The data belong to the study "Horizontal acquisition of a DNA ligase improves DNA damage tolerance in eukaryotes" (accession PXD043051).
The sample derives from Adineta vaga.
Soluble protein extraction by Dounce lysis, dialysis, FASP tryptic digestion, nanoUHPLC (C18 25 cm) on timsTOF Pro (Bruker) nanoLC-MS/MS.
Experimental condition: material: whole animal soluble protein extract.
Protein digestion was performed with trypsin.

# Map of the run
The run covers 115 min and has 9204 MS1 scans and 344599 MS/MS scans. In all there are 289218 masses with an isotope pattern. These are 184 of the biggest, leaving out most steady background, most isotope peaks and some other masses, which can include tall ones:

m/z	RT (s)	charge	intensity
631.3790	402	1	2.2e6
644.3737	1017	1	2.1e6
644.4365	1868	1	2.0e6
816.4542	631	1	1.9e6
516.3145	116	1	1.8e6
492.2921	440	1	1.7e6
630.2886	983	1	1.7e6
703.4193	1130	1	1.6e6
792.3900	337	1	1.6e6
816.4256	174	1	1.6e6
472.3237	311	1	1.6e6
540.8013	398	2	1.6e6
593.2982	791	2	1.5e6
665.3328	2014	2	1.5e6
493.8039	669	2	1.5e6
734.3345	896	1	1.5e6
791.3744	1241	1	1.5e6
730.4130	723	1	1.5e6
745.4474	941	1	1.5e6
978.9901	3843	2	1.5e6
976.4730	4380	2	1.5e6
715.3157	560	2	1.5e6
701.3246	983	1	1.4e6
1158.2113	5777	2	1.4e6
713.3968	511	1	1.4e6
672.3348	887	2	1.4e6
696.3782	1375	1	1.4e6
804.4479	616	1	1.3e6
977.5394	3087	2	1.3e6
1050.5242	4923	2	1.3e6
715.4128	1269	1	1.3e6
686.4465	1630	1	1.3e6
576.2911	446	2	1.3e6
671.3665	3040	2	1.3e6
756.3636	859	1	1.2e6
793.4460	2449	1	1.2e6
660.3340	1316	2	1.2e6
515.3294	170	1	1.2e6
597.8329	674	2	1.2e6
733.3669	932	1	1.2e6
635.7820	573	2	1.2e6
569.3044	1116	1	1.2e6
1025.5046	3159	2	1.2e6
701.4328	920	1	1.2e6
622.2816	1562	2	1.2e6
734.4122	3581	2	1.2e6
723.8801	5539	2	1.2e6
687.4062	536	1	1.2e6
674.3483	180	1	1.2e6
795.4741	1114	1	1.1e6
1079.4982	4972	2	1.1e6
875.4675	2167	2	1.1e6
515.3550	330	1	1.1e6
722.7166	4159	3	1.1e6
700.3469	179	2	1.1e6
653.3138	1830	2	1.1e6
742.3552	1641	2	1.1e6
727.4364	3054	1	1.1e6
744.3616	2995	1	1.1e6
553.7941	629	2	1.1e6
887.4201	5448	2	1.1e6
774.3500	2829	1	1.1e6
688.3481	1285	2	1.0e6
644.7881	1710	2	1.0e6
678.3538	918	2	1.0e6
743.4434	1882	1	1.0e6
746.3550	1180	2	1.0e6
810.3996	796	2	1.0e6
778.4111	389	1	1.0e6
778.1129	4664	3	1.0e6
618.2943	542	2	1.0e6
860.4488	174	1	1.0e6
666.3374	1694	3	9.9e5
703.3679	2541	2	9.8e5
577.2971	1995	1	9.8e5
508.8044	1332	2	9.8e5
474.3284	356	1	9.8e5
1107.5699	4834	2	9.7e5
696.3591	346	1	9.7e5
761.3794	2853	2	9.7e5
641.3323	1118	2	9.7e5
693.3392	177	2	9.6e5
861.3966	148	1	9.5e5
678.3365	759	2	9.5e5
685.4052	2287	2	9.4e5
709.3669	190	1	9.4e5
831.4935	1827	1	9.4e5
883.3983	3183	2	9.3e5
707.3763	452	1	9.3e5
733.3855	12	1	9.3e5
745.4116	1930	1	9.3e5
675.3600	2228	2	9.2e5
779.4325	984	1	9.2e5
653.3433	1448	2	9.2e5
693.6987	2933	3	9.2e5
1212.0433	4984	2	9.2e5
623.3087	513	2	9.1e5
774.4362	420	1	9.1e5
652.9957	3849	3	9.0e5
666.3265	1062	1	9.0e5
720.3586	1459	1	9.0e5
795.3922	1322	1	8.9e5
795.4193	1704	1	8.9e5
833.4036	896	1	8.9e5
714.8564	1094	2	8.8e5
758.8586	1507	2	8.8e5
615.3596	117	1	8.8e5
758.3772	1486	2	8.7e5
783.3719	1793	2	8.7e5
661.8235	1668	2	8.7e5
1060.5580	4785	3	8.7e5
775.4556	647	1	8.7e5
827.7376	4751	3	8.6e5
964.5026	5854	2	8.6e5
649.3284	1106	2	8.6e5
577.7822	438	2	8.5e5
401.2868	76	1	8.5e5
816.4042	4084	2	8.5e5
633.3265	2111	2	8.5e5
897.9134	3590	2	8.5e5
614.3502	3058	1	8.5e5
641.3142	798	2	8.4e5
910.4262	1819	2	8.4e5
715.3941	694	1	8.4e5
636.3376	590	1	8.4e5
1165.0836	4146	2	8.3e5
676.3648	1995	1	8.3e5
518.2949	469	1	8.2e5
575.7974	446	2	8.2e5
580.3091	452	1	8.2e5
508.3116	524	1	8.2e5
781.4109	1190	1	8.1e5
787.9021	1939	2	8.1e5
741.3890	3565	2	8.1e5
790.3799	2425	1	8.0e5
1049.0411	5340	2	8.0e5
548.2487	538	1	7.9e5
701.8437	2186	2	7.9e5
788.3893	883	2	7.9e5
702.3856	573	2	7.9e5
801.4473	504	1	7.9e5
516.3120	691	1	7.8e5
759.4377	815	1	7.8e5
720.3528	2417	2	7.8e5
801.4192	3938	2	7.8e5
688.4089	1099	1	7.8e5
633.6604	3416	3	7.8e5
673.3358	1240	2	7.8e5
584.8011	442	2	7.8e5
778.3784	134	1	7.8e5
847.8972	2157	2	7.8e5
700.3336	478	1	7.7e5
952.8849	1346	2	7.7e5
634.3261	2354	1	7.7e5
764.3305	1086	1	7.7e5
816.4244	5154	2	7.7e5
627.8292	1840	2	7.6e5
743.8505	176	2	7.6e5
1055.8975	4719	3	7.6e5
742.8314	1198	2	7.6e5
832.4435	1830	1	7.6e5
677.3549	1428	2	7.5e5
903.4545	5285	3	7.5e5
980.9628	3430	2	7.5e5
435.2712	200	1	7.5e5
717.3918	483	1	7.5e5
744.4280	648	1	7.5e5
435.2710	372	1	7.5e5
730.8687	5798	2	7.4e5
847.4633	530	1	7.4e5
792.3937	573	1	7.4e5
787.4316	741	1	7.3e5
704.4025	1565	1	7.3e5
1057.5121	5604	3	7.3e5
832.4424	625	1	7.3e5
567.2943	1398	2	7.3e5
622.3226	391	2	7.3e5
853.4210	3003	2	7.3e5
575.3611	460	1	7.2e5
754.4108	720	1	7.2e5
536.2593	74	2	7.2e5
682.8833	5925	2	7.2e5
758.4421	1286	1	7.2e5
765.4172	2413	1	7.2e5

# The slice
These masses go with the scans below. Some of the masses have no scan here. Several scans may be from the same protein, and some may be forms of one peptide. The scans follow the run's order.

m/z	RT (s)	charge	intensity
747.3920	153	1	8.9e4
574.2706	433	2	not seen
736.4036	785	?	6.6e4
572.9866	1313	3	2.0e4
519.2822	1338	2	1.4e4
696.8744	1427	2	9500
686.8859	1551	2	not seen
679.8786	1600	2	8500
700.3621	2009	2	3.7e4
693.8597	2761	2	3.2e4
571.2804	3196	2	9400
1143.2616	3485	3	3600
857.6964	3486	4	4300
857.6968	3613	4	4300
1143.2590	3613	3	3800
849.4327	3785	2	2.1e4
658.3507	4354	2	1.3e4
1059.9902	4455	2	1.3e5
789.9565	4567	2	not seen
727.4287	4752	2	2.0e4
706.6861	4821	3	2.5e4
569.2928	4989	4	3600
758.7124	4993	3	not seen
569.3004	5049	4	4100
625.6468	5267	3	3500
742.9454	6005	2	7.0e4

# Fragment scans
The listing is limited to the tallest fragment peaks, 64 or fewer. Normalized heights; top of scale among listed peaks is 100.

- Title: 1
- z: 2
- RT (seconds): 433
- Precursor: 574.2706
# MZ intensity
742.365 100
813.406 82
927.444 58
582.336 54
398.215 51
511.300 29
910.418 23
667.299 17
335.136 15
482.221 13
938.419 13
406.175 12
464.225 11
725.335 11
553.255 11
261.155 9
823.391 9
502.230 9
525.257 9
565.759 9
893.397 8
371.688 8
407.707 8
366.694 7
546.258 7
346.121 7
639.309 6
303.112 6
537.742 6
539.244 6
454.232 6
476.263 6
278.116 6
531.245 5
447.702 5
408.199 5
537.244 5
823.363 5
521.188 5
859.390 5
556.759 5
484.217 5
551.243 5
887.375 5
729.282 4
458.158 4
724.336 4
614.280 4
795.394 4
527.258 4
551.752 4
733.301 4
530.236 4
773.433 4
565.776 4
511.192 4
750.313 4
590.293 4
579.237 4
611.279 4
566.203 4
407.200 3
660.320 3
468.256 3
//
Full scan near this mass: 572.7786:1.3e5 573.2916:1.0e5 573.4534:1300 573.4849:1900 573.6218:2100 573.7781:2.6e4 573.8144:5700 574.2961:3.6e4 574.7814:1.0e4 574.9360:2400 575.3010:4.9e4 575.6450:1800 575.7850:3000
Peak annotations:
* 261.155 = y3+
* 398.215 = y4+
* 511.300 = y5+
* 582.336 = y6+
* 742.365 = y7+
* 371.688 = y7++
* 813.406 = y8+
* 407.200 = y8++
* 927.444 = y9+
* 464.225 = y9++
* 335.136 = b3+
* 406.175 = b4+
* 566.203 = b5+
* 750.313 = b7+
* 887.375 = b8+
* 725.335 = y7-NH3+
* 910.418 = y9-NH3+
* 537.244 = y10-NH3++
* 733.301 = b7-NH3+
* 859.390 = a8+
* 565.759 = precursor-NH3++
* 278.116 = int(YN)
* 303.112 = int(AC(+57.02)A)
* 346.121 = int(NAC(+57.02))
* 482.221 = int(C(+57.02)ALH)
* 537.742 = y10-NH3++ isotope
Peptide: GYNAC(+57.02)ALHGGK (near certain)
From: Probable ATP-dependent RNA helicase DDX23 (EDS130_LOCUS7386, A0A813WAY8, Adineta ricciae)

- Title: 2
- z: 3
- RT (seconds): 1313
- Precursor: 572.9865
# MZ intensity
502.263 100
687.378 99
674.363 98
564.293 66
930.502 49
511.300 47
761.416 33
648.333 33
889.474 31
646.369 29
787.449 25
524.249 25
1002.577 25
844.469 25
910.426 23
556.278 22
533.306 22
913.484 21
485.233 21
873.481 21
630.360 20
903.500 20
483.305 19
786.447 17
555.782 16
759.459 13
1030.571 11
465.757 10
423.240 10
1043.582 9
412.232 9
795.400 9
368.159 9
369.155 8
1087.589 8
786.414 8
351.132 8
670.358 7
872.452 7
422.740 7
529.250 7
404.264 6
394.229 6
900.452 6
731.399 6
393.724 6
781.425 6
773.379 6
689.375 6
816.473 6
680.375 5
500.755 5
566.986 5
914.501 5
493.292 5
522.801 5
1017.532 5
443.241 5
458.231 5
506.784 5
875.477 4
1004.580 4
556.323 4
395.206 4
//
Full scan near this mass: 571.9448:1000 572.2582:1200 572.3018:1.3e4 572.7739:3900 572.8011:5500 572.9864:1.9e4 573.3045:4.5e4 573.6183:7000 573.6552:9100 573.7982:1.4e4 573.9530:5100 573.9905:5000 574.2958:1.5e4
Peak annotations:
* 502.263 = y4+
* 630.360 = y5+
* 687.378 = y6+
* 786.447 = y7+
* 393.724 = y7++
* 873.481 = y8+
* 930.502 = y9+
* 465.757 = y9++
* 1043.582 = y10+
* 412.232 = b4+
* 511.300 = b5+
* 674.363 = b6+
* 787.449 = b7+
* 394.229 = b7++
* 844.469 = b8+
* 422.740 = b8++
* 1030.571 = b10+
* 1087.589 = b11+
* 485.233 = y4-NH3+
* 670.358 = y6-NH3+
* 395.206 = b4-NH3+
* 493.292 = b5-H2O+
* 913.484 = b9-H2O+
* 506.784 = b10-H2O++
* 483.305 = a5+
* 646.369 = a6+
* 816.473 = a8+
* 1002.577 = a10+
* 566.986 = precursor-H2O+++
Peptide: RPASVYIGSVGKPTER (near certain)
From: Probable ATP-dependent RNA helicase DDX23 (EDS130_LOCUS7386, A0A813WAY8, Adineta ricciae)

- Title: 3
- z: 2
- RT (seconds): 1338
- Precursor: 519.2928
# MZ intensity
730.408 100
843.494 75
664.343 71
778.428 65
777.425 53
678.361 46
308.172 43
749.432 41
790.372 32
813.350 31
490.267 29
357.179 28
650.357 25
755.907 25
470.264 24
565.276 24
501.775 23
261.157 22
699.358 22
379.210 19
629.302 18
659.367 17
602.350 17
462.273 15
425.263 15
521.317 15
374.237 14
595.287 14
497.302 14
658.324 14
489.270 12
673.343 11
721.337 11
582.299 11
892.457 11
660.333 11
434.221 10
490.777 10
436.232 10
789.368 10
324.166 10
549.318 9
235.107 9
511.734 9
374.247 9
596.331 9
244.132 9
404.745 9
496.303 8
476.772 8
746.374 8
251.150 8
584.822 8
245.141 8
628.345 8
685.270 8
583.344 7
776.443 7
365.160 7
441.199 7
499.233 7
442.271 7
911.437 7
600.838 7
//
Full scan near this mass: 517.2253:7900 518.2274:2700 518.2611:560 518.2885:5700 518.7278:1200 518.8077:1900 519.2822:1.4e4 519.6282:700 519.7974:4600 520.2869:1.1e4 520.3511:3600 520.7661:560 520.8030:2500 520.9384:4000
Peak annotations:
* 261.157 = y2+
* 374.237 = y3+
* 489.270 = y4+
* 602.350 = y5+
* 659.367 = y6+
* 730.408 = y7+
* 843.494 = y8+
* 490.777 = y9++
* 308.172 = b3+
* 379.210 = b4+
* 436.232 = b5+
* 549.318 = b6+
* 664.343 = b7+
* 777.425 = b8+
* 244.132 = y2-NH3+
* 521.317 = a6+
* 749.432 = a8+
* 357.179 = int(AGID)
Peptide: GHIAGIDLNK (toss-up); GHIAGIDINK (toss-up)
From: Probable ATP-dependent RNA helicase DDX23 (EDS130_LOCUS7386, A0A813WAY8, Adineta ricciae)

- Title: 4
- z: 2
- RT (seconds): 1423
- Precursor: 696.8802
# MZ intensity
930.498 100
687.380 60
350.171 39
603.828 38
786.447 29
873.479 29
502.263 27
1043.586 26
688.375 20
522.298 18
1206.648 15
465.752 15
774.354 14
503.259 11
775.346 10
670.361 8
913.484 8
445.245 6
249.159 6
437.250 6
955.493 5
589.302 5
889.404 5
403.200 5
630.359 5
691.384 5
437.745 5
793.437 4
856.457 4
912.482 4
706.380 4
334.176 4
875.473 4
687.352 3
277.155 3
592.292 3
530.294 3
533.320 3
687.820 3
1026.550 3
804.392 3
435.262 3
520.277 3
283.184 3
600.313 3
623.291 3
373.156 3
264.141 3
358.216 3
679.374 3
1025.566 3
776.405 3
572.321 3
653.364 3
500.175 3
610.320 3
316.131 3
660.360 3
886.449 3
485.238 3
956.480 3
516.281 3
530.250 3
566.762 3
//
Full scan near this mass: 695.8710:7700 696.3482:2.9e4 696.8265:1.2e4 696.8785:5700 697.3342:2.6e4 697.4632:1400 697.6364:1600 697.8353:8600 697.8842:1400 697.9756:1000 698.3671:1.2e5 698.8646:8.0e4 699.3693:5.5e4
Against scan 2, this peptide measures about 324.19 Da lighter. Recurring here: that scan's y4+, y5+, y6+, y7+, y8+, y9+, y9++ and y10+. Moved by the same mass: scan 2's b6+ to 350.171 (b3+ here), b8+ to 520.277 (b5+ here), b10+ to 706.380 (b7+ here).
Peak annotations:
* 502.263 = y4+
* 630.359 = y5+
* 687.380 = y6+
* 786.447 = y7+
* 873.479 = y8+
* 930.498 = y9+
* 465.752 = y9++
* 1043.586 = y10+
* 522.298 = y10++
* 1206.648 = y11+
* 603.828 = y11++
* 653.364 = y12++
* 350.171 = b3+
* 520.277 = b5+
* 706.380 = b7+
* 485.238 = y4-NH3+
* 856.457 = y8-NH3+
* 912.482 = y9-H2O+
* 913.484 = y9-NH3+
* 1025.566 = y10-H2O+
* 1026.550 = y10-NH3+
* 445.245 = b4-H2O+
* 589.302 = b6-H2O+
* 249.159 = int(YI-CO)
* 277.155 = int(YI)
* 334.176 = int(YIG)
Peptide: SVYIGSVGKPTER (near certain)
From: Probable ATP-dependent RNA helicase DDX23 (EDS130_LOCUS7386, A0A813WAY8, Adineta ricciae)

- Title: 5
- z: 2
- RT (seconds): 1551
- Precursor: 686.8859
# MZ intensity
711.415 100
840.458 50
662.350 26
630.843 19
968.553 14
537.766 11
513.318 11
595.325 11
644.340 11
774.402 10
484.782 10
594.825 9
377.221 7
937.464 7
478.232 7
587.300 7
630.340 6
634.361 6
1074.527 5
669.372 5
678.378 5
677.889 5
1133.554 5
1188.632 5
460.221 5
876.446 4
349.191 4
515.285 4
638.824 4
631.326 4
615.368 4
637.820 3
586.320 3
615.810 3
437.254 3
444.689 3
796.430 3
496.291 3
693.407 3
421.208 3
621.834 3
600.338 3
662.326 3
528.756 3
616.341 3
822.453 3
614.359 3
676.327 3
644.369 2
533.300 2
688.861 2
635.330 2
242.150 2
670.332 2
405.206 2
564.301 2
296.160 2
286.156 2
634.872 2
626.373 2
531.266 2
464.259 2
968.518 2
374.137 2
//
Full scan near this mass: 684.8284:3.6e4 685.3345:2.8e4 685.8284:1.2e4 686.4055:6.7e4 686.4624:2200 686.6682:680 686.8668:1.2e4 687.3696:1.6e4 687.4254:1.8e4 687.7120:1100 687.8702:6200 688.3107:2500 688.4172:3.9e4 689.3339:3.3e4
Peak annotations:
* 513.318 = y4+
* 614.359 = y5+
* 711.415 = y6+
* 840.458 = y7+
* 968.553 = y8+
* 484.782 = y8++
* 1188.632 = y10+
* 594.825 = y10++
* 630.340 = y11++
* 242.150 = b3+
* 405.206 = b4+
* 533.300 = b5+
* 662.350 = b6+
* 286.156 = y2-NH3+
* 496.291 = y4-NH3+
* 693.407 = y6-H2O+
* 822.453 = y7-H2O+
* 586.320 = y10-NH3++
* 621.834 = y11-NH3++
* 644.340 = b6-H2O+
* 377.221 = a4+
* 677.889 = precursor-H2O++
* 678.378 = precursor-NH3++
* 296.160 = int(PTP)
* 421.208 = int(YKE)
* 478.232 = int(GYKE)
* 595.325 = y10++ isotope
Peptide: LAGYKEPTPIQR (near certain)
From: Probable ATP-dependent RNA helicase DDX23 (EDS130_LOCUS7386, A0A813WAY8, Adineta ricciae)

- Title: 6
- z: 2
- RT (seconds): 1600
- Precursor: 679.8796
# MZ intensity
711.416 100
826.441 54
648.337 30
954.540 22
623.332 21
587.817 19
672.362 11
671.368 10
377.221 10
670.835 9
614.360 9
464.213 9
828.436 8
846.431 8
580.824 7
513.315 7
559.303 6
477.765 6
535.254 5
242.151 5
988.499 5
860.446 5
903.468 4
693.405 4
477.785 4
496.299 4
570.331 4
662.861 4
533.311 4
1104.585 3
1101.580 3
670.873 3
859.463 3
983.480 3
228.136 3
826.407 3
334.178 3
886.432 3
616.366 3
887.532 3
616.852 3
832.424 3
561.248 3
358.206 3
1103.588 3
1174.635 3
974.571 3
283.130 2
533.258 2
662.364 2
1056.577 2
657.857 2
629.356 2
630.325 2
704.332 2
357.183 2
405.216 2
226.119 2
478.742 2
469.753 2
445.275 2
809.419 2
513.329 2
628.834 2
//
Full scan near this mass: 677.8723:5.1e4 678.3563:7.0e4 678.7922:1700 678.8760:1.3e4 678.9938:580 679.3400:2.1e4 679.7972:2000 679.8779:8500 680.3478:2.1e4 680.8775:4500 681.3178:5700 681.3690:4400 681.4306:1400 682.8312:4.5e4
Peak annotations:
* 513.315 = y4+
* 614.360 = y5+
* 711.416 = y6+
* 826.441 = y7+
* 954.540 = y8+
* 477.765 = y8++
* 559.303 = y9++
* 1174.635 = y10+
* 587.817 = y10++
* 623.332 = y11++
* 242.151 = b3+
* 405.216 = b4+
* 533.311 = b5+
* 648.337 = b6+
* 846.431 = b8+
* 1056.577 = b10+
* 693.405 = y6-H2O+
* 809.419 = y7-NH3+
* 630.325 = b6-H2O+
* 828.436 = b8-H2O+
* 377.221 = a4+
* 670.873 = precursor-H2O++
* 671.368 = precursor-NH3++
* 464.213 = int(GYKD)
Peptide: LAGYKDPTPIQR (near certain)
From: a variant or close relative of Probable ATP-dependent RNA helicase DDX23 (EDS130_LOCUS7386, A0A813WAY8, Adineta ricciae)

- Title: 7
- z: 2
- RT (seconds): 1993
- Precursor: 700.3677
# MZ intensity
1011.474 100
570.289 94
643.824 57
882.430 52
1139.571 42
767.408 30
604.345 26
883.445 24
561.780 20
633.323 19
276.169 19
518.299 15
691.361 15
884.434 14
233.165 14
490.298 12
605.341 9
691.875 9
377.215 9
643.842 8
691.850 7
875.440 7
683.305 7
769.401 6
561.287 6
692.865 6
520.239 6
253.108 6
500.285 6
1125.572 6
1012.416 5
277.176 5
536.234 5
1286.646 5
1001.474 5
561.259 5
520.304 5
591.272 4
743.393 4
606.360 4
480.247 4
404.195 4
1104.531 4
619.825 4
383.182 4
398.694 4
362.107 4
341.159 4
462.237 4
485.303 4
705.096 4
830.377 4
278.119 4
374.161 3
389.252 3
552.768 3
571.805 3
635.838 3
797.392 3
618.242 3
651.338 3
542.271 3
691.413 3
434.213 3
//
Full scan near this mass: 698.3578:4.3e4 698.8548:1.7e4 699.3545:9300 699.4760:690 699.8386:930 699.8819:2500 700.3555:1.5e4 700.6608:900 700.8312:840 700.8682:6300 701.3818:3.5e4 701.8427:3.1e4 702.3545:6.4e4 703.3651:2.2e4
Peak annotations:
* 276.169 = y2+
* 377.215 = y3+
* 490.298 = y4+
* 604.345 = y5+
* 767.408 = y6+
* 882.430 = y7+
* 1011.474 = y8+
* 1139.571 = y9+
* 570.289 = y9++
* 1286.646 = y10+
* 643.824 = y10++
* 389.252 = b3+
* 518.299 = b4+
* 633.323 = b5+
* 398.694 = b6++
* 561.287 = y9-H2O++
* 561.780 = y9-NH3++
* 500.285 = b4-H2O+
* 233.165 = a2+
* 691.361 = precursor-H2O++
* 691.850 = precursor-NH3++
* 520.239 = int(FKED)
* 536.234 = int(KEDY)
Peptide: IFKEDYNITTR (near certain)
From: a variant or close relative of Probable ATP-dependent RNA helicase DDX23 (EDS130_LOCUS7386, A0A813WAY8, Adineta ricciae)

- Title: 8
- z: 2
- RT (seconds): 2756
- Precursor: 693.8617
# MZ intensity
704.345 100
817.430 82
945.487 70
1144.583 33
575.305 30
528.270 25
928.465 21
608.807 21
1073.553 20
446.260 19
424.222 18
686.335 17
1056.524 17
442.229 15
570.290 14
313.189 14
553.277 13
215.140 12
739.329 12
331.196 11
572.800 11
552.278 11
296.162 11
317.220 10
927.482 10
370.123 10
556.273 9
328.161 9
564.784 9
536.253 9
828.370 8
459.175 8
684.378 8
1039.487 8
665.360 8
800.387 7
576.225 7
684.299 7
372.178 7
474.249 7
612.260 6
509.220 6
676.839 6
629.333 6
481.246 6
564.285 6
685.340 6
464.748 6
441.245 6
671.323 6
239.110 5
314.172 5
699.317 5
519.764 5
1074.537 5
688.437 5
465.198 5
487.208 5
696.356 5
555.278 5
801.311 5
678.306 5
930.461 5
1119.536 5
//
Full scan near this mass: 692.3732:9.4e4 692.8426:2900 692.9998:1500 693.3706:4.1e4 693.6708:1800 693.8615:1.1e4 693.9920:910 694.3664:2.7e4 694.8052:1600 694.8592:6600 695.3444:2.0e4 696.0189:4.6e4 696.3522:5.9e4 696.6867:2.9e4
Peak annotations:
* 317.220 = y3+
* 446.260 = y4+
* 575.305 = y5+
* 704.345 = y6+
* 817.430 = y7+
* 945.487 = y8+
* 1073.553 = y9+
* 1144.583 = y10+
* 572.800 = y10++
* 629.333 = y11++
* 314.172 = b3+
* 442.229 = b4+
* 570.290 = b5+
* 686.335 = y6-H2O+
* 927.482 = y8-H2O+
* 928.465 = y8-NH3+
* 1056.524 = y9-NH3+
* 528.270 = y9-H2O++
* 564.285 = y10-NH3++
* 296.162 = b3-H2O+
* 424.222 = b4-H2O+
* 552.278 = b5-H2O+
* 665.360 = b6-H2O+
* 215.140 = a2+
* 685.340 = precursor-NH3++
* 313.189 = int(LAQ)
* 328.161 = int(AQQ)
* 372.178 = int(IEE)
* 441.245 = int(LAQQ)
* 459.175 = int(EEEA)
* 564.784 = y10-NH3++ isotope
Peptide: ELAQQIEEEAVK (near certain)
From: Probable ATP-dependent RNA helicase DDX23 (EDS130_LOCUS7386, A0A813WAY8, Adineta ricciae)

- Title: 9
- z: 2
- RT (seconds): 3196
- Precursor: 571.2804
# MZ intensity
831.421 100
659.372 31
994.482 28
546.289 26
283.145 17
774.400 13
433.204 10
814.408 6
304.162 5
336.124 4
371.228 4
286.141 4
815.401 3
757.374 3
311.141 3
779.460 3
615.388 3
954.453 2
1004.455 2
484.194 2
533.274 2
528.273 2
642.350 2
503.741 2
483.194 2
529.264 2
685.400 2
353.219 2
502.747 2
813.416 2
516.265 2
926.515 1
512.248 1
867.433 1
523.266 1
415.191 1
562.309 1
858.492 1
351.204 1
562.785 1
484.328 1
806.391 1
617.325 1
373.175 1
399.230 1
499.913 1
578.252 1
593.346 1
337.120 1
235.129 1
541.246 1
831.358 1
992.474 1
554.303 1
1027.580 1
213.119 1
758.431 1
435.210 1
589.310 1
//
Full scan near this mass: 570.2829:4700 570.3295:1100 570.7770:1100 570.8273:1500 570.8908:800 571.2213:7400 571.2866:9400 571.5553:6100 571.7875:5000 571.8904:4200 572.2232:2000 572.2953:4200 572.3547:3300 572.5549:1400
Peak annotations:
* 304.162 = y2+
* 433.204 = y3+
* 546.289 = y4+
* 659.372 = y5+
* 774.400 = y6+
* 831.421 = y7+
* 994.482 = y8+
* 311.141 = b2+
* 415.191 = y3-H2O+
* 528.273 = y4-H2O+
* 529.264 = y4-NH3+
* 642.350 = y5-NH3+
* 757.374 = y6-NH3+
* 813.416 = y7-H2O+
* 283.145 = a2+
* 286.141 = int(GDL)
Peptide: FYGDLLEER (near certain)
From: Probable ATP-dependent RNA helicase DDX23 (EDS130_LOCUS7386, A0A813WAY8, Adineta ricciae)

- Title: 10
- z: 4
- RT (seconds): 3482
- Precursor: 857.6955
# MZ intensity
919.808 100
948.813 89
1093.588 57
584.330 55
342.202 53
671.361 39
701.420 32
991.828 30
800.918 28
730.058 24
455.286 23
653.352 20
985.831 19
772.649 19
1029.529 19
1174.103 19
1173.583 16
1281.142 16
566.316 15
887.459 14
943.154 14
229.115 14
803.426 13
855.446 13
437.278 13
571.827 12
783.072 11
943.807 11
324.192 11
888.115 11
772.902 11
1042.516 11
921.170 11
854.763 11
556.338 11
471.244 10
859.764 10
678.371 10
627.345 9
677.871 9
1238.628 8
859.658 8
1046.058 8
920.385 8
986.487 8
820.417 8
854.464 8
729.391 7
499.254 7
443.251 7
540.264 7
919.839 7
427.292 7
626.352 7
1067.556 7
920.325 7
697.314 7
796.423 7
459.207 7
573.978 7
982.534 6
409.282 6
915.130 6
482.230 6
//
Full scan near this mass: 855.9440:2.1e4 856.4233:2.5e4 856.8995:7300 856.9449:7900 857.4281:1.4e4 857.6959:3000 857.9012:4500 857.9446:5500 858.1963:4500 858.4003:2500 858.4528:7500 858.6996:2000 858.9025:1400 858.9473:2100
Peak annotations:
* 701.420 = y7+
* 571.827 = y11++
* 677.871 = y13++
* 803.426 = y15++
* 1093.588 = y20++
* 729.391 = y20+++
* 1173.583 = y21++
* 1281.142 = y23++
* 887.459 = y24+++
* 919.808 = y25+++
* 948.813 = y26+++
* 991.828 = y27+++
* 1029.529 = y28+++
* 229.115 = b2+
* 342.202 = b3+
* 455.286 = b4+
* 584.330 = b5+
* 671.361 = b6+
* 324.192 = b3-H2O+
* 437.278 = b4-H2O+
* 566.316 = b5-H2O+
* 653.352 = b6-H2O+
* 427.292 = a4+
* 556.338 = a5+
* 443.251 = int(LLES)
* 678.371 = y13++ isotope
Peptide: EVLLESPVSQC(+57.02)PQELLNHPDAQNKPGTVVTK (very likely)
From: Probable ATP-dependent RNA helicase DDX23 (EDS130_LOCUS7386, A0A813WAY8, Adineta ricciae)

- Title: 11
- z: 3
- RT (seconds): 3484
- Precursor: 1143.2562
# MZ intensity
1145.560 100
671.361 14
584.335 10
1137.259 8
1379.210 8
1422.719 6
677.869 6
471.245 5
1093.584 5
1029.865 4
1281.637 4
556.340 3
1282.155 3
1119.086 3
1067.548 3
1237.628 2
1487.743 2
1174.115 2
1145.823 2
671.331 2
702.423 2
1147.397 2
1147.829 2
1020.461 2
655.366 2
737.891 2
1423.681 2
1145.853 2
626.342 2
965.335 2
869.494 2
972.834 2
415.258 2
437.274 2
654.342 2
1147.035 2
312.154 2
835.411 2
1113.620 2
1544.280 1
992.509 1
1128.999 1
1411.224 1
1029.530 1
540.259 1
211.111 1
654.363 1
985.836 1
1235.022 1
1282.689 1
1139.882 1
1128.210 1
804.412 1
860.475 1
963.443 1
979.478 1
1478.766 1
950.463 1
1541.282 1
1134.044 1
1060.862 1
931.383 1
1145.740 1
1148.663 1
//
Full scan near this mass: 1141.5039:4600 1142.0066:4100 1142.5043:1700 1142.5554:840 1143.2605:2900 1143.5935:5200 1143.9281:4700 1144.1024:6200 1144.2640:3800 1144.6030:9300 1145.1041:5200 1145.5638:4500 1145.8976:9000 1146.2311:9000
The same neutral mass as scan 10, at another charge and at about the same time. The peaks in common include that scan's b5+, b6+, y13++, y20++ and y28+++.
Peak annotations:
* 415.258 = y8++
* 677.869 = y13++
* 1093.584 = y20++
* 1237.628 = y22++
* 1379.210 = y25++
* 1422.719 = y26++
* 1029.530 = y28+++
* 584.335 = b5+
* 671.361 = b6+
* 1541.282 = b28++
* 737.891 = y14-NH3++
* 211.111 = b2-H2O+
* 437.274 = b4-H2O+
* 1137.259 = precursor-H2O+++
* 1029.865 = y28+++ isotope
Peptide: EVLLESPVSQC(+57.02)PQELLNHPDAQNKPGTVVTK (toss-up)
From: Probable ATP-dependent RNA helicase DDX23 (EDS130_LOCUS7386, A0A813WAY8, Adineta ricciae), if the peptide is right

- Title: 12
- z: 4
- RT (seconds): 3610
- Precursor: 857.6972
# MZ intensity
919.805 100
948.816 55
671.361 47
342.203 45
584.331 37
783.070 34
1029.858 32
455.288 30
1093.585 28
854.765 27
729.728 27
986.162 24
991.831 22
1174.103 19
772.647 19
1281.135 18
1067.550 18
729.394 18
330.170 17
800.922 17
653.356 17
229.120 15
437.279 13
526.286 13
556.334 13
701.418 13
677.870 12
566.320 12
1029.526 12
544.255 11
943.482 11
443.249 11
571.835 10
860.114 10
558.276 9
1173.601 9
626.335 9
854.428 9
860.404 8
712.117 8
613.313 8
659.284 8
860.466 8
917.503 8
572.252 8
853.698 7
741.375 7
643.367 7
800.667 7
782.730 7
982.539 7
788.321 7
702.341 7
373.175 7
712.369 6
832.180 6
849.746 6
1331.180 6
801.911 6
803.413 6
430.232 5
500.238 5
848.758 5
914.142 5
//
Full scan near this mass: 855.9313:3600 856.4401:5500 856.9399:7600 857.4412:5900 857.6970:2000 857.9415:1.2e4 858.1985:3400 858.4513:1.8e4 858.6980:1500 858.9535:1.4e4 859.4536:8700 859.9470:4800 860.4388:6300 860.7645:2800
Same precursor as scan 10, but 2 min later. The peaks in common include that scan's y20++, y20+++, y21++, y23++, y25+++, y26+++, y27+++ and y28+++.
Peak annotations:
* 701.418 = y7+
* 571.835 = y11++
* 677.870 = y13++
* 803.413 = y15++
* 1093.585 = y20++
* 729.394 = y20+++
* 1173.601 = y21++
* 782.730 = y21+++
* 1281.135 = y23++
* 854.428 = y23+++
* 919.805 = y25+++
* 948.816 = y26+++
* 991.831 = y27+++
* 1029.526 = y28+++
* 800.667 = y29++++
* 229.120 = b2+
* 342.203 = b3+
* 455.288 = b4+
* 584.331 = b5+
* 671.361 = b6+
* 437.279 = b4-H2O+
* 566.320 = b5-H2O+
* 653.356 = b6-H2O+
* 556.334 = a5+
* 643.367 = a6+
* 443.249 = int(LLES)
* 572.252 = int(PVSQC(+57.02))
* 729.728 = y20+++ isotope
* 800.922 = y29++++ isotope
* 1029.858 = y28+++ isotope
* 1174.103 = y21++ isotope
Peptide: EVLLESPVSQC(+57.02)PQELLNHPDAQNKPGTVVTK (very likely)
From: Probable ATP-dependent RNA helicase DDX23 (EDS130_LOCUS7386, A0A813WAY8, Adineta ricciae)

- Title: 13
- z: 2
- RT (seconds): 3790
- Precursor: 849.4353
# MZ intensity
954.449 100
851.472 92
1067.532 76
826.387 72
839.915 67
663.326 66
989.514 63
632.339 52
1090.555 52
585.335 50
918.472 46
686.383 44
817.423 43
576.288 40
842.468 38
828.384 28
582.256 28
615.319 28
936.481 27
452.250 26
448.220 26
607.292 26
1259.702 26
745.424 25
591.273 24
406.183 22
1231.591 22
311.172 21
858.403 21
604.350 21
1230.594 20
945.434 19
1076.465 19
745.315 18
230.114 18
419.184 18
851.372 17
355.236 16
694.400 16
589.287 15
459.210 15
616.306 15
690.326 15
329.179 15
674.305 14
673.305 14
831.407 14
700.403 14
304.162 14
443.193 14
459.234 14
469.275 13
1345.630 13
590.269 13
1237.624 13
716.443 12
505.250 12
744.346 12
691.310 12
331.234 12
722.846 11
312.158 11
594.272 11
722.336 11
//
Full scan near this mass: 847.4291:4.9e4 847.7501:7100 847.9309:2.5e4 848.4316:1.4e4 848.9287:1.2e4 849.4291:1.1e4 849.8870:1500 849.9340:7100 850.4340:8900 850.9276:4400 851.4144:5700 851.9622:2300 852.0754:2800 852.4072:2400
Peak annotations:
* 304.162 = y2+
* 585.335 = y5+
* 686.383 = y6+
* 817.423 = y7+
* 918.472 = y8+
* 989.514 = y9+
* 1090.555 = y10+
* 1237.624 = y11+
* 230.114 = b2+
* 329.179 = b3+
* 607.292 = b5+
* 311.172 = b3-H2O+
* 312.158 = b3-NH3+
* 443.193 = b4-NH3+
* 589.287 = b5-H2O+
* 590.269 = b5-NH3+
* 690.326 = b6-H2O+
* 691.310 = b6-NH3+
* 839.915 = precursor-H2O++
* 591.273 = b5-NH3+ isotope
Peptide: QTVMFTATMTPAIER at M+1 (very likely)
From: a variant or close relative of Probable ATP-dependent RNA helicase DDX23 (EDS130_LOCUS7386, A0A813WAY8, Adineta ricciae)

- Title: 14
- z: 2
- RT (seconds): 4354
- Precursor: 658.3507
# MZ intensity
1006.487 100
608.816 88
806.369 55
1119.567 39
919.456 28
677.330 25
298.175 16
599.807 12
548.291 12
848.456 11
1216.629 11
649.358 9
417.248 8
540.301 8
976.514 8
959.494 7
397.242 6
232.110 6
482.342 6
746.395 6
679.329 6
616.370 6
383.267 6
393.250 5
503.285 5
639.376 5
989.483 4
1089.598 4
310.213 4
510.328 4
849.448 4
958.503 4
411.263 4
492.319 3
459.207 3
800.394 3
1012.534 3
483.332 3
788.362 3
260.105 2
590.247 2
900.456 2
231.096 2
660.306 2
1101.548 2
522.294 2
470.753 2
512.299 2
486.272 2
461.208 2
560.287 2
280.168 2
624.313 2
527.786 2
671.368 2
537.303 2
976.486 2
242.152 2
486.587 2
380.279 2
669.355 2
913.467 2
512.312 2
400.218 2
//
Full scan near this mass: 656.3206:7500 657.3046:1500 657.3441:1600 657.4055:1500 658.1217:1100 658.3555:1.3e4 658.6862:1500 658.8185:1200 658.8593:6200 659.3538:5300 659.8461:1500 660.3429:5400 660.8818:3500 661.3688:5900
Peak annotations:
* 417.248 = y3+
* 548.291 = y4+
* 677.330 = y5+
* 806.369 = y6+
* 919.456 = y7+
* 1006.487 = y8+
* 1119.567 = y9+
* 560.287 = y9++
* 1216.629 = y10+
* 608.816 = y10++
* 310.213 = b3+
* 397.242 = b4+
* 510.328 = b5+
* 639.376 = b6+
* 1012.534 = b9+
* 400.218 = y3-NH3+
* 660.306 = y5-NH3+
* 788.362 = y6-H2O+
* 1101.548 = y9-H2O+
* 599.807 = y10-H2O++
* 492.319 = b5-H2O+
* 280.168 = int(PLS-H2O)
* 298.175 = int(PLS)
* 411.263 = int(PLSL)
* 459.207 = int(SLEE)
* 540.301 = int(PLSLE)
Peptide: VPLSLEEMLER (near certain)
From: Probable ATP-dependent RNA helicase DDX23 (EDS130_LOCUS7386, A0A813WAY8, Adineta ricciae)

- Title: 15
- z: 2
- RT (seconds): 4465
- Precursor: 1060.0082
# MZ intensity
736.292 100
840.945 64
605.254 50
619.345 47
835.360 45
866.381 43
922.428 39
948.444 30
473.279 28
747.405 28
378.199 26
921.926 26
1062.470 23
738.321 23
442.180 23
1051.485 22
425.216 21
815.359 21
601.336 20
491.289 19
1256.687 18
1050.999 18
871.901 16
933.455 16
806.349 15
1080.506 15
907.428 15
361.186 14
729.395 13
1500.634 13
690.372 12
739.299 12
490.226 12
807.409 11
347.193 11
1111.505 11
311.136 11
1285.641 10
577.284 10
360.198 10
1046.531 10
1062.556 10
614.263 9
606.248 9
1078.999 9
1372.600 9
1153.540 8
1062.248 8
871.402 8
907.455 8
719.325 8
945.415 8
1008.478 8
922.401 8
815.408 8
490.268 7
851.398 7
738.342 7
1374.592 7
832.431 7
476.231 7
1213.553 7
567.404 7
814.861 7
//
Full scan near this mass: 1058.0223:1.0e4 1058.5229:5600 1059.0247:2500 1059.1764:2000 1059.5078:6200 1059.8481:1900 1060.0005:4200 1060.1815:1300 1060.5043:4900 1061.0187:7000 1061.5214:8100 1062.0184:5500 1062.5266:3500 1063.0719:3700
Peak annotations:
* 361.186 = y3+
* 490.226 = y4+
* 605.254 = y5+
* 736.292 = y6+
* 835.360 = y7+
* 948.444 = y8+
* 1111.505 = y9+
* 1372.600 = y11+
* 1500.634 = y12+
* 814.861 = y13++
* 871.402 = y14++
* 921.926 = y15++
* 378.199 = b3+
* 491.289 = b4+
* 619.345 = b5+
* 747.405 = b6+
* 907.428 = b7+
* 1008.478 = b8+
* 806.349 = y13-NH3++
* 360.198 = b3-H2O+
* 473.279 = b4-H2O+
* 601.336 = b5-H2O+
* 729.395 = b6-H2O+
* 1153.540 = b9-H2O+
* 1050.999 = precursor-H2O++
* 1051.485 = precursor-NH3++
* 871.901 = y14++ isotope
* 922.428 = y15++ isotope
Peptide: YLTLQQC(+57.02)TYLVMDEADR (very likely)
From: a variant or close relative of Probable ATP-dependent RNA helicase DDX23 (EDS130_LOCUS7386, A0A813WAY8, Adineta ricciae)

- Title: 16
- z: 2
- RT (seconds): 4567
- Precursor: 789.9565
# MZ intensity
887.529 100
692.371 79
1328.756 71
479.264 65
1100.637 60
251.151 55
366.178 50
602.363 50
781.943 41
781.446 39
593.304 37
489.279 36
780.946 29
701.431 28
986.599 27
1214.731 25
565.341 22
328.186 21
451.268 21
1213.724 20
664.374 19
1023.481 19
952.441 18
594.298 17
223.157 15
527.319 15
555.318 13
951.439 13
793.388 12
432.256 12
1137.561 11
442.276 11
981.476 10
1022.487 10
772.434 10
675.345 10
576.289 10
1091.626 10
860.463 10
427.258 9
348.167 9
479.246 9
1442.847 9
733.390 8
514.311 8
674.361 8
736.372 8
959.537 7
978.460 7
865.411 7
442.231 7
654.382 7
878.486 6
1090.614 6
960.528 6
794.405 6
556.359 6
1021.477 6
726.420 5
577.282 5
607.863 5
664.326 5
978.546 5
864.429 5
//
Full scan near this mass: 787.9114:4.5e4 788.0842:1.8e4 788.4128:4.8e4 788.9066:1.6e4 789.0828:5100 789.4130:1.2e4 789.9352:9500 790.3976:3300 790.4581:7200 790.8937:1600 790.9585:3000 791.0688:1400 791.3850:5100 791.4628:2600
Peak annotations:
* 432.256 = y4+
* 489.279 = y5+
* 602.363 = y6+
* 701.431 = y7+
* 887.529 = y9+
* 986.599 = y10+
* 1100.637 = y11+
* 1213.724 = y12+
* 1328.756 = y13+
* 251.151 = b2+
* 366.178 = b3+
* 479.264 = b4+
* 593.304 = b5+
* 692.371 = b6+
* 878.486 = b8+
* 1090.614 = b10+
* 348.167 = b3-H2O+
* 674.361 = b6-H2O+
* 675.345 = b6-NH3+
* 860.463 = b8-H2O+
* 959.537 = b9-H2O+
* 960.528 = b9-NH3+
* 223.157 = a2+
* 451.268 = a4+
* 664.374 = a6+
* 780.946 = precursor-H2O++
* 781.446 = precursor-NH3++
* 442.231 = int(DINV)
* 781.943 = precursor-NH3++ isotope
* 1214.731 = y12+ isotope
Peptide: HLDINVVSVIGGLSR (near certain)
From: Probable ATP-dependent RNA helicase DDX23 (EDS130_LOCUS7386, A0A813WAY8, Adineta ricciae)

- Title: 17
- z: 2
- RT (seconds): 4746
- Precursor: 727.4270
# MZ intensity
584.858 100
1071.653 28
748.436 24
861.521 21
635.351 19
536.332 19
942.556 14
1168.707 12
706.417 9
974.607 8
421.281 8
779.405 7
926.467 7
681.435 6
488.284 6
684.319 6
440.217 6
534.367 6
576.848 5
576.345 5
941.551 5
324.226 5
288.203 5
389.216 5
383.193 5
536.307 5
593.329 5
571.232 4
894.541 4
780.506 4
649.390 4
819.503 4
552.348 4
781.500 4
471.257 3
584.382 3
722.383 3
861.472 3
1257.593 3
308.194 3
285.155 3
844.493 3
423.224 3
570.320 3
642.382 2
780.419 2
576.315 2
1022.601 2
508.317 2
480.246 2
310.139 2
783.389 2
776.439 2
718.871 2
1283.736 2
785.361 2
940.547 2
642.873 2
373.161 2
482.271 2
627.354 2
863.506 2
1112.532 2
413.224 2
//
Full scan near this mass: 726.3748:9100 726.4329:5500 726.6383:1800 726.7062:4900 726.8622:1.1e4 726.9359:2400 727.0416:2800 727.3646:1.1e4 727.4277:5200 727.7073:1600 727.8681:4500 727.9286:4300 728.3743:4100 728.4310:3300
Peak annotations:
* 389.216 = y3+
* 488.284 = y4+
* 635.351 = y5+
* 748.436 = y6+
* 861.521 = y7+
* 974.607 = y8+
* 1071.653 = y9+
* 536.332 = y9++
* 1168.707 = y10+
* 584.858 = y10++
* 1283.736 = y11+
* 383.193 = b4+
* 480.246 = b5+
* 593.329 = b6+
* 706.417 = b7+
* 819.503 = b8+
* 471.257 = y4-NH3+
* 844.493 = y7-NH3+
* 576.345 = y10-NH3++
* 310.139 = int(DPP)
* 324.226 = int(PII)
* 421.281 = int(PPII)
* 423.224 = int(IDPP)
* 534.367 = int(PPIII)
* 584.382 = int(PIIIF)
* 681.435 = int(PPIIIF)
* 576.848 = y10-NH3++ isotope
Peptide: GIDPPIIIFVNQK (near certain)
From: a variant or close relative of Probable ATP-dependent RNA helicase DDX23 (EDS130_LOCUS7386, A0A813WAY8, Adineta ricciae)

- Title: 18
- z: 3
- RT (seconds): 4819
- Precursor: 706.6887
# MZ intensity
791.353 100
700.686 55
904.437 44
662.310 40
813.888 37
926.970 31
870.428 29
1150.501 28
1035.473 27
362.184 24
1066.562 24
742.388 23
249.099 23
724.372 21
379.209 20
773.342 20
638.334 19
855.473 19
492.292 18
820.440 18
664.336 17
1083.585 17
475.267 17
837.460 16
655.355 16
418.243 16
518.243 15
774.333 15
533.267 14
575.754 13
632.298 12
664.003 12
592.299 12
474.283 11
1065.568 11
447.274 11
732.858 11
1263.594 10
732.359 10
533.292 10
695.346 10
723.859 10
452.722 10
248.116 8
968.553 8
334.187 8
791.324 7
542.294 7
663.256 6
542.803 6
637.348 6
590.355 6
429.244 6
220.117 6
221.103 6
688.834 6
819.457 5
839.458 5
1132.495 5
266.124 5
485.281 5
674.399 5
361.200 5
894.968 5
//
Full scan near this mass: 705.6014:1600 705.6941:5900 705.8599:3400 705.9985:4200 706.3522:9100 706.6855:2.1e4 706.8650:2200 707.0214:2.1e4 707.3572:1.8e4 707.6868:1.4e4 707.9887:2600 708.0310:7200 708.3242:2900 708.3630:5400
Peak annotations:
* 418.243 = y3+
* 533.267 = y4+
* 662.310 = y5+
* 791.353 = y6+
* 904.437 = y7+
* 452.722 = y7++
* 1035.473 = y8+
* 518.243 = y8++
* 1150.501 = y9+
* 575.754 = y9++
* 1263.594 = y10+
* 632.298 = y10++
* 688.834 = y11++
* 732.359 = y12++
* 813.888 = y13++
* 870.428 = y14++
* 926.970 = y15++
* 664.003 = y16+++
* 266.124 = b2+
* 379.209 = b3+
* 492.292 = b4+
* 655.355 = b5+
* 742.388 = b6+
* 855.473 = b7+
* 968.553 = b8+
* 1083.585 = b9+
* 542.294 = b9++
* 773.342 = y6-H2O+
* 774.333 = y6-NH3+
* 1132.495 = y9-H2O+
* 248.116 = b2-H2O+
* 249.099 = b2-NH3+
* 361.200 = b3-H2O+
* 362.184 = b3-NH3+
* 474.283 = b4-H2O+
* 475.267 = b4-NH3+
* 637.348 = b5-H2O+
* 638.334 = b5-NH3+
* 724.372 = b6-H2O+
* 837.460 = b7-H2O+
* 1065.568 = b9-H2O+
* 1066.562 = b9-NH3+
* 533.292 = b9-H2O++
* 700.686 = precursor-H2O+++
* 664.336 = y16+++ isotope
* 732.858 = y12++ isotope
Peptide: QHLIYSLLDMIEEDRDK (near certain)
From: Probable ATP-dependent RNA helicase DDX23 (EDS130_LOCUS7386, A0A813WAY8, Adineta ricciae)

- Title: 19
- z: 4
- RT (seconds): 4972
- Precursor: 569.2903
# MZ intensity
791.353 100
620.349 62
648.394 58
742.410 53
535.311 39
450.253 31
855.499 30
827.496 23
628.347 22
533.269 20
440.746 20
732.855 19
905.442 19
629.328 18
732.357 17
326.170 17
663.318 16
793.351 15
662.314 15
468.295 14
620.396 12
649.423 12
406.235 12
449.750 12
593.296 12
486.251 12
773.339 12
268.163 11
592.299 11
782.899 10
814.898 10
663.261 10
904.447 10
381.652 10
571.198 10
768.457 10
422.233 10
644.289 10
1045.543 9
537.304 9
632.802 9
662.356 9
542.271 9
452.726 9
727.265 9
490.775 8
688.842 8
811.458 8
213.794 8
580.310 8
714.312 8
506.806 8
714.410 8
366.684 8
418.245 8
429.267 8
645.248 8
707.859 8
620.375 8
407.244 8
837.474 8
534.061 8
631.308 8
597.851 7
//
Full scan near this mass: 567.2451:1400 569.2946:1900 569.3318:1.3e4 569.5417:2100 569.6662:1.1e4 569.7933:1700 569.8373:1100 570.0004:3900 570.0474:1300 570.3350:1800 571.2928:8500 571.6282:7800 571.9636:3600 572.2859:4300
Against scan 18, this peptide measures about 156.09 Da heavier. Recurring here: scan 18's y3+, y4+, y5+, y6+, y7+, y7++, y11++ and y12++. Shifted by that mass, divided by the ion's charge: that scan's b4+ to 648.394 (b5+ here), b5+ to 811.458 (b6+ here), b9++ to 620.349 (b10++ here).
Peak annotations:
* 418.245 = y3+
* 533.269 = y4+
* 662.314 = y5+
* 791.353 = y6+
* 904.447 = y7+
* 452.726 = y7++
* 688.842 = y11++
* 732.357 = y12++
* 422.233 = b3+
* 535.311 = b4+
* 268.163 = b4++
* 648.394 = b5+
* 811.458 = b6+
* 406.235 = b6++
* 449.750 = b7++
* 620.349 = b10++
* 742.410 = b12++
* 773.339 = y6-H2O+
* 440.746 = b7-H2O++
* 732.855 = y12++ isotope
Peptide: RQHLIYSLLDMIEEDRDK (very likely)
From: Probable ATP-dependent RNA helicase DDX23 (EDS130_LOCUS7386, A0A813WAY8, Adineta ricciae)

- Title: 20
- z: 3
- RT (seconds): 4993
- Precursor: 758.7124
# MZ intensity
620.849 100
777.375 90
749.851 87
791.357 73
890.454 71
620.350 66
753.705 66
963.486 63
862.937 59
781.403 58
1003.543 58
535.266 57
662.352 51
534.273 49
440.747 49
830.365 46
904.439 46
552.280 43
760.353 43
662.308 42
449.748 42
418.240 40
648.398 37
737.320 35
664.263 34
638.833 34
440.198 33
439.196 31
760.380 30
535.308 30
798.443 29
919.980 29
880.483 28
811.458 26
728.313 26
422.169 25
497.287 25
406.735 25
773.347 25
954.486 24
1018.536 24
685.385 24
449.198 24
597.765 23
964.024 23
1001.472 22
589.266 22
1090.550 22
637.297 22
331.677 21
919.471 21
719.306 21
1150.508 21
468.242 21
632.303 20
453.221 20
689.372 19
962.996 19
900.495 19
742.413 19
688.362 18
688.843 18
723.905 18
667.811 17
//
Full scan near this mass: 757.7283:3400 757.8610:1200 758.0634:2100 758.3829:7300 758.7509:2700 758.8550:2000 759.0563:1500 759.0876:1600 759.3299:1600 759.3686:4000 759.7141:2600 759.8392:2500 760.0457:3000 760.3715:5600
The same neutral mass as scan 19, at another charge and at about the same time. Recurring here: that scan's b7++, b10++, b12++, y3+, y5+, y6+, y7+ and y11++.
Peak annotations:
* 418.240 = y3+
* 662.308 = y5+
* 791.357 = y6+
* 904.439 = y7+
* 1150.508 = y9+
* 632.303 = y10++
* 688.843 = y11++
* 535.308 = b4+
* 648.398 = b5+
* 811.458 = b6+
* 449.748 = b7++
* 620.350 = b10++
* 742.413 = b12++
* 773.347 = y6-H2O+
* 880.483 = b7-H2O+
* 440.747 = b7-H2O++
* 497.287 = b8-H2O++
* 862.937 = b14-NH3++
* 620.849 = b10++ isotope
Peptide: RQHLIYSLLDMIEEDRDK (very likely)
From: Probable ATP-dependent RNA helicase DDX23 (EDS130_LOCUS7386, A0A813WAY8, Adineta ricciae)

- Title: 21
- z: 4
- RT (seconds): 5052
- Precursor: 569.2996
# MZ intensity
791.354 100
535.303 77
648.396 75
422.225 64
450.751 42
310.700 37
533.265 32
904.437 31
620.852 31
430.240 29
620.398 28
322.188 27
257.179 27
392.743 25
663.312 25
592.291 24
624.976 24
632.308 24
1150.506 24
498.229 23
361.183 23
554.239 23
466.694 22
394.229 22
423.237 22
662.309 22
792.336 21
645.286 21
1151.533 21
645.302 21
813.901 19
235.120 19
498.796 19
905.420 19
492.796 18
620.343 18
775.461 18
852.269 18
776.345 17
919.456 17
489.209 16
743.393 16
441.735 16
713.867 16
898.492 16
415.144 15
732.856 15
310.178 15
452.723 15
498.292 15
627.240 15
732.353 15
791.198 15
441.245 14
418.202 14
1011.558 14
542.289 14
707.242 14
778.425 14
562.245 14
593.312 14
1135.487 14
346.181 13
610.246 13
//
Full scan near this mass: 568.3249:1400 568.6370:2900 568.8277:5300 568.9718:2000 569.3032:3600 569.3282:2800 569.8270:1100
The same precursor as scan 19. Shared peaks include that scan's b5+, b10++, y4+, y5+, y6+, y7+, y7++ and y12++.
Peak annotations:
* 533.265 = y4+
* 662.309 = y5+
* 791.354 = y6+
* 904.437 = y7+
* 452.723 = y7++
* 1150.506 = y9+
* 632.308 = y10++
* 732.353 = y12++
* 813.901 = y13++
* 422.225 = b3+
* 535.303 = b4+
* 648.396 = b5+
* 898.492 = b7+
* 1011.558 = b8+
* 620.343 = b10++
* 645.286 = y5-NH3+
* 394.229 = a3+
* 620.398 = a5+
* 732.856 = y12++ isotope
Peptide: RQHLIYSLLDMIEEDRDK (near certain)
From: Probable ATP-dependent RNA helicase DDX23 (EDS130_LOCUS7386, A0A813WAY8, Adineta ricciae)

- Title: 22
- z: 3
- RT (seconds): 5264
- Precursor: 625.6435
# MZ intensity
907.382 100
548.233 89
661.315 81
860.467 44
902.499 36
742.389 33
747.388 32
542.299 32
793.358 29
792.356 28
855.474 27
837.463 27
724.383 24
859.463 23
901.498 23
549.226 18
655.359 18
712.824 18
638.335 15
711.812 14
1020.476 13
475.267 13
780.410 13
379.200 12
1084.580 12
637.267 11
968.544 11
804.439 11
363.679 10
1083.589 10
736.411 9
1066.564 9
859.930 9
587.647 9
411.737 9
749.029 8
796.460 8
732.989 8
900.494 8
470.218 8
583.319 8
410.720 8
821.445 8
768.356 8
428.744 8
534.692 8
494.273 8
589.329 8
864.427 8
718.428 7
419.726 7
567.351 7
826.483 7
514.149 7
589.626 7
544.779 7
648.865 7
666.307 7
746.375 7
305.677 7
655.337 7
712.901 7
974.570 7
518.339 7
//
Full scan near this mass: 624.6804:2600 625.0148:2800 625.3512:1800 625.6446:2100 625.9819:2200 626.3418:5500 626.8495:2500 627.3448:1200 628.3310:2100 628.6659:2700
Against scan 18, this peptide measures about 243.14 Da lighter. Recurring here: scan 18's b5+, b6+, b7+, b8+, b9+ and b9++. Moved by the same mass: that scan's y7+ to 661.315 (y5+ here), y9+ to 907.382 (y7+ here), y10+ to 1020.476 (y8+ here).
Peak annotations:
* 548.233 = y4+
* 661.315 = y5+
* 792.356 = y6+
* 907.382 = y7+
* 1020.476 = y8+
* 655.359 = b5+
* 742.389 = b6+
* 855.474 = b7+
* 968.544 = b8+
* 1083.589 = b9+
* 542.299 = b9++
* 475.267 = b4-NH3+
* 638.335 = b5-NH3+
* 724.383 = b6-H2O+
* 837.463 = b7-H2O+
* 419.726 = b7-NH3++
* 1066.564 = b9-NH3+
Peptide: QHLIYSLLDMIEEDR (very likely)
From: Probable ATP-dependent RNA helicase DDX23 (EDS130_LOCUS7386, A0A813WAY8, Adineta ricciae)

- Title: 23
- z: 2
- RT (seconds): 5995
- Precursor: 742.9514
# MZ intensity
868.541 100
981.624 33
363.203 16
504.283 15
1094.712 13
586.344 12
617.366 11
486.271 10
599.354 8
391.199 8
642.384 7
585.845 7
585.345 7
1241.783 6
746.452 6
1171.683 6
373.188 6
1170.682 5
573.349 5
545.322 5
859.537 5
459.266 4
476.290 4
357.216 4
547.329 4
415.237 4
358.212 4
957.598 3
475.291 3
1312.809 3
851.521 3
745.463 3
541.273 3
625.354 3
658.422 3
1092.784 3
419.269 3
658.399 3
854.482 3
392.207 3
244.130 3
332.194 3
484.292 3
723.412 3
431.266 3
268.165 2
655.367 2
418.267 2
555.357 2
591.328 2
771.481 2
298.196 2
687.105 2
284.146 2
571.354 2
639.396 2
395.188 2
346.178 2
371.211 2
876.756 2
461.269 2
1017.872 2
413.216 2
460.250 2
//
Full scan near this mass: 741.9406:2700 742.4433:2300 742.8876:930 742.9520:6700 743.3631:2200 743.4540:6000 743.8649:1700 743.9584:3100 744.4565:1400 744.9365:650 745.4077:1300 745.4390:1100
Peak annotations:
* 545.322 = y4+
* 658.399 = y5+
* 771.481 = y6+
* 868.541 = y7+
* 981.624 = y8+
* 1094.712 = y9+
* 1241.783 = y10+
* 1312.809 = y11+
* 244.130 = b3+
* 391.199 = b4+
* 504.283 = b5+
* 617.366 = b6+
* 851.521 = y7-NH3+
* 373.188 = b4-H2O+
* 486.271 = b5-H2O+
* 599.354 = b6-H2O+
* 363.203 = a4+
* 476.290 = a5+
* 371.211 = int(LAW)
* 484.292 = int(LLAW)
Peptide: TAAFLIPLLAWIR (near certain)
From: Probable ATP-dependent RNA helicase DDX23 (EDS130_LOCUS7386, A0A813WAY8, Adineta ricciae)

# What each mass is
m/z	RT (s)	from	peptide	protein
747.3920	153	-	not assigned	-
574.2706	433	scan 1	GYNAC(+57.02)ALHGGK	Probable ATP-dependent RNA helicase DDX23 (A0A813WAY8)
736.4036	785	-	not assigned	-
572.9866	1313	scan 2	RPASVYIGSVGKPTER	Probable ATP-dependent RNA helicase DDX23 (A0A813WAY8)
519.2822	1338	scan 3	GHIAGIDLNK (I or L uncertain)	Probable ATP-dependent RNA helicase DDX23 (A0A813WAY8)
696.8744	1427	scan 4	SVYIGSVGKPTER	Probable ATP-dependent RNA helicase DDX23 (A0A813WAY8)
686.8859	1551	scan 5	LAGYKEPTPIQR	Probable ATP-dependent RNA helicase DDX23 (A0A813WAY8)
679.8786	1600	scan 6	LAGYKDPTPIQR	a variant or close relative of Probable ATP-dependent RNA helicase DDX23 (A0A813WAY8)
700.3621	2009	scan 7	IFKEDYNITTR	a variant or close relative of Probable ATP-dependent RNA helicase DDX23 (A0A813WAY8)
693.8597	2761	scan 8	ELAQQIEEEAVK	Probable ATP-dependent RNA helicase DDX23 (A0A813WAY8)
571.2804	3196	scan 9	FYGDLLEER	Probable ATP-dependent RNA helicase DDX23 (A0A813WAY8)
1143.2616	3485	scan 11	EVLLESPVSQC(+57.02)PQELLNHPDAQNKPGTVVTK (uncertain)	Probable ATP-dependent RNA helicase DDX23 (A0A813WAY8), if the peptide is right
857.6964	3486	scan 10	EVLLESPVSQC(+57.02)PQELLNHPDAQNKPGTVVTK	Probable ATP-dependent RNA helicase DDX23 (A0A813WAY8)
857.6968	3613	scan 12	EVLLESPVSQC(+57.02)PQELLNHPDAQNKPGTVVTK	Probable ATP-dependent RNA helicase DDX23 (A0A813WAY8)
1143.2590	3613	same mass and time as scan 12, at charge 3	EVLLESPVSQC(+57.02)PQELLNHPDAQNKPGTVVTK	Probable ATP-dependent RNA helicase DDX23 (A0A813WAY8)
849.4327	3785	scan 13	QTVMFTATMTPAIER at M+1	a variant or close relative of Probable ATP-dependent RNA helicase DDX23 (A0A813WAY8)
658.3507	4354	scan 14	VPLSLEEMLER	Probable ATP-dependent RNA helicase DDX23 (A0A813WAY8)
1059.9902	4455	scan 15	YLTLQQC(+57.02)TYLVMDEADR	a variant or close relative of Probable ATP-dependent RNA helicase DDX23 (A0A813WAY8)
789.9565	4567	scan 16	HLDINVVSVIGGLSR	Probable ATP-dependent RNA helicase DDX23 (A0A813WAY8)
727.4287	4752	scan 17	GIDPPIIIFVNQK	a variant or close relative of Probable ATP-dependent RNA helicase DDX23 (A0A813WAY8)
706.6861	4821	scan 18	QHLIYSLLDMIEEDRDK	Probable ATP-dependent RNA helicase DDX23 (A0A813WAY8)
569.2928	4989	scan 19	RQHLIYSLLDMIEEDRDK	Probable ATP-dependent RNA helicase DDX23 (A0A813WAY8)
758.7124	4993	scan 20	RQHLIYSLLDMIEEDRDK	Probable ATP-dependent RNA helicase DDX23 (A0A813WAY8)
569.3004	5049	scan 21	RQHLIYSLLDMIEEDRDK	Probable ATP-dependent RNA helicase DDX23 (A0A813WAY8)
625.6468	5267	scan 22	QHLIYSLLDMIEEDR	Probable ATP-dependent RNA helicase DDX23 (A0A813WAY8)
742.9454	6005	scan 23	TAAFLIPLLAWIR	Probable ATP-dependent RNA helicase DDX23 (A0A813WAY8)

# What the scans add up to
- Scans 1, 2, 3, 4, 5, 6, 7, 8, 9, 10, 12, 13, 14, 15, 16, 17, 18, 19, 20, 21, 22 and 23: 19 peptides of Probable ATP-dependent RNA helicase DDX23 (EDS130_LOCUS7386, A0A813WAY8, Adineta ricciae) or of its close relatives. Scan 11 may belong here too.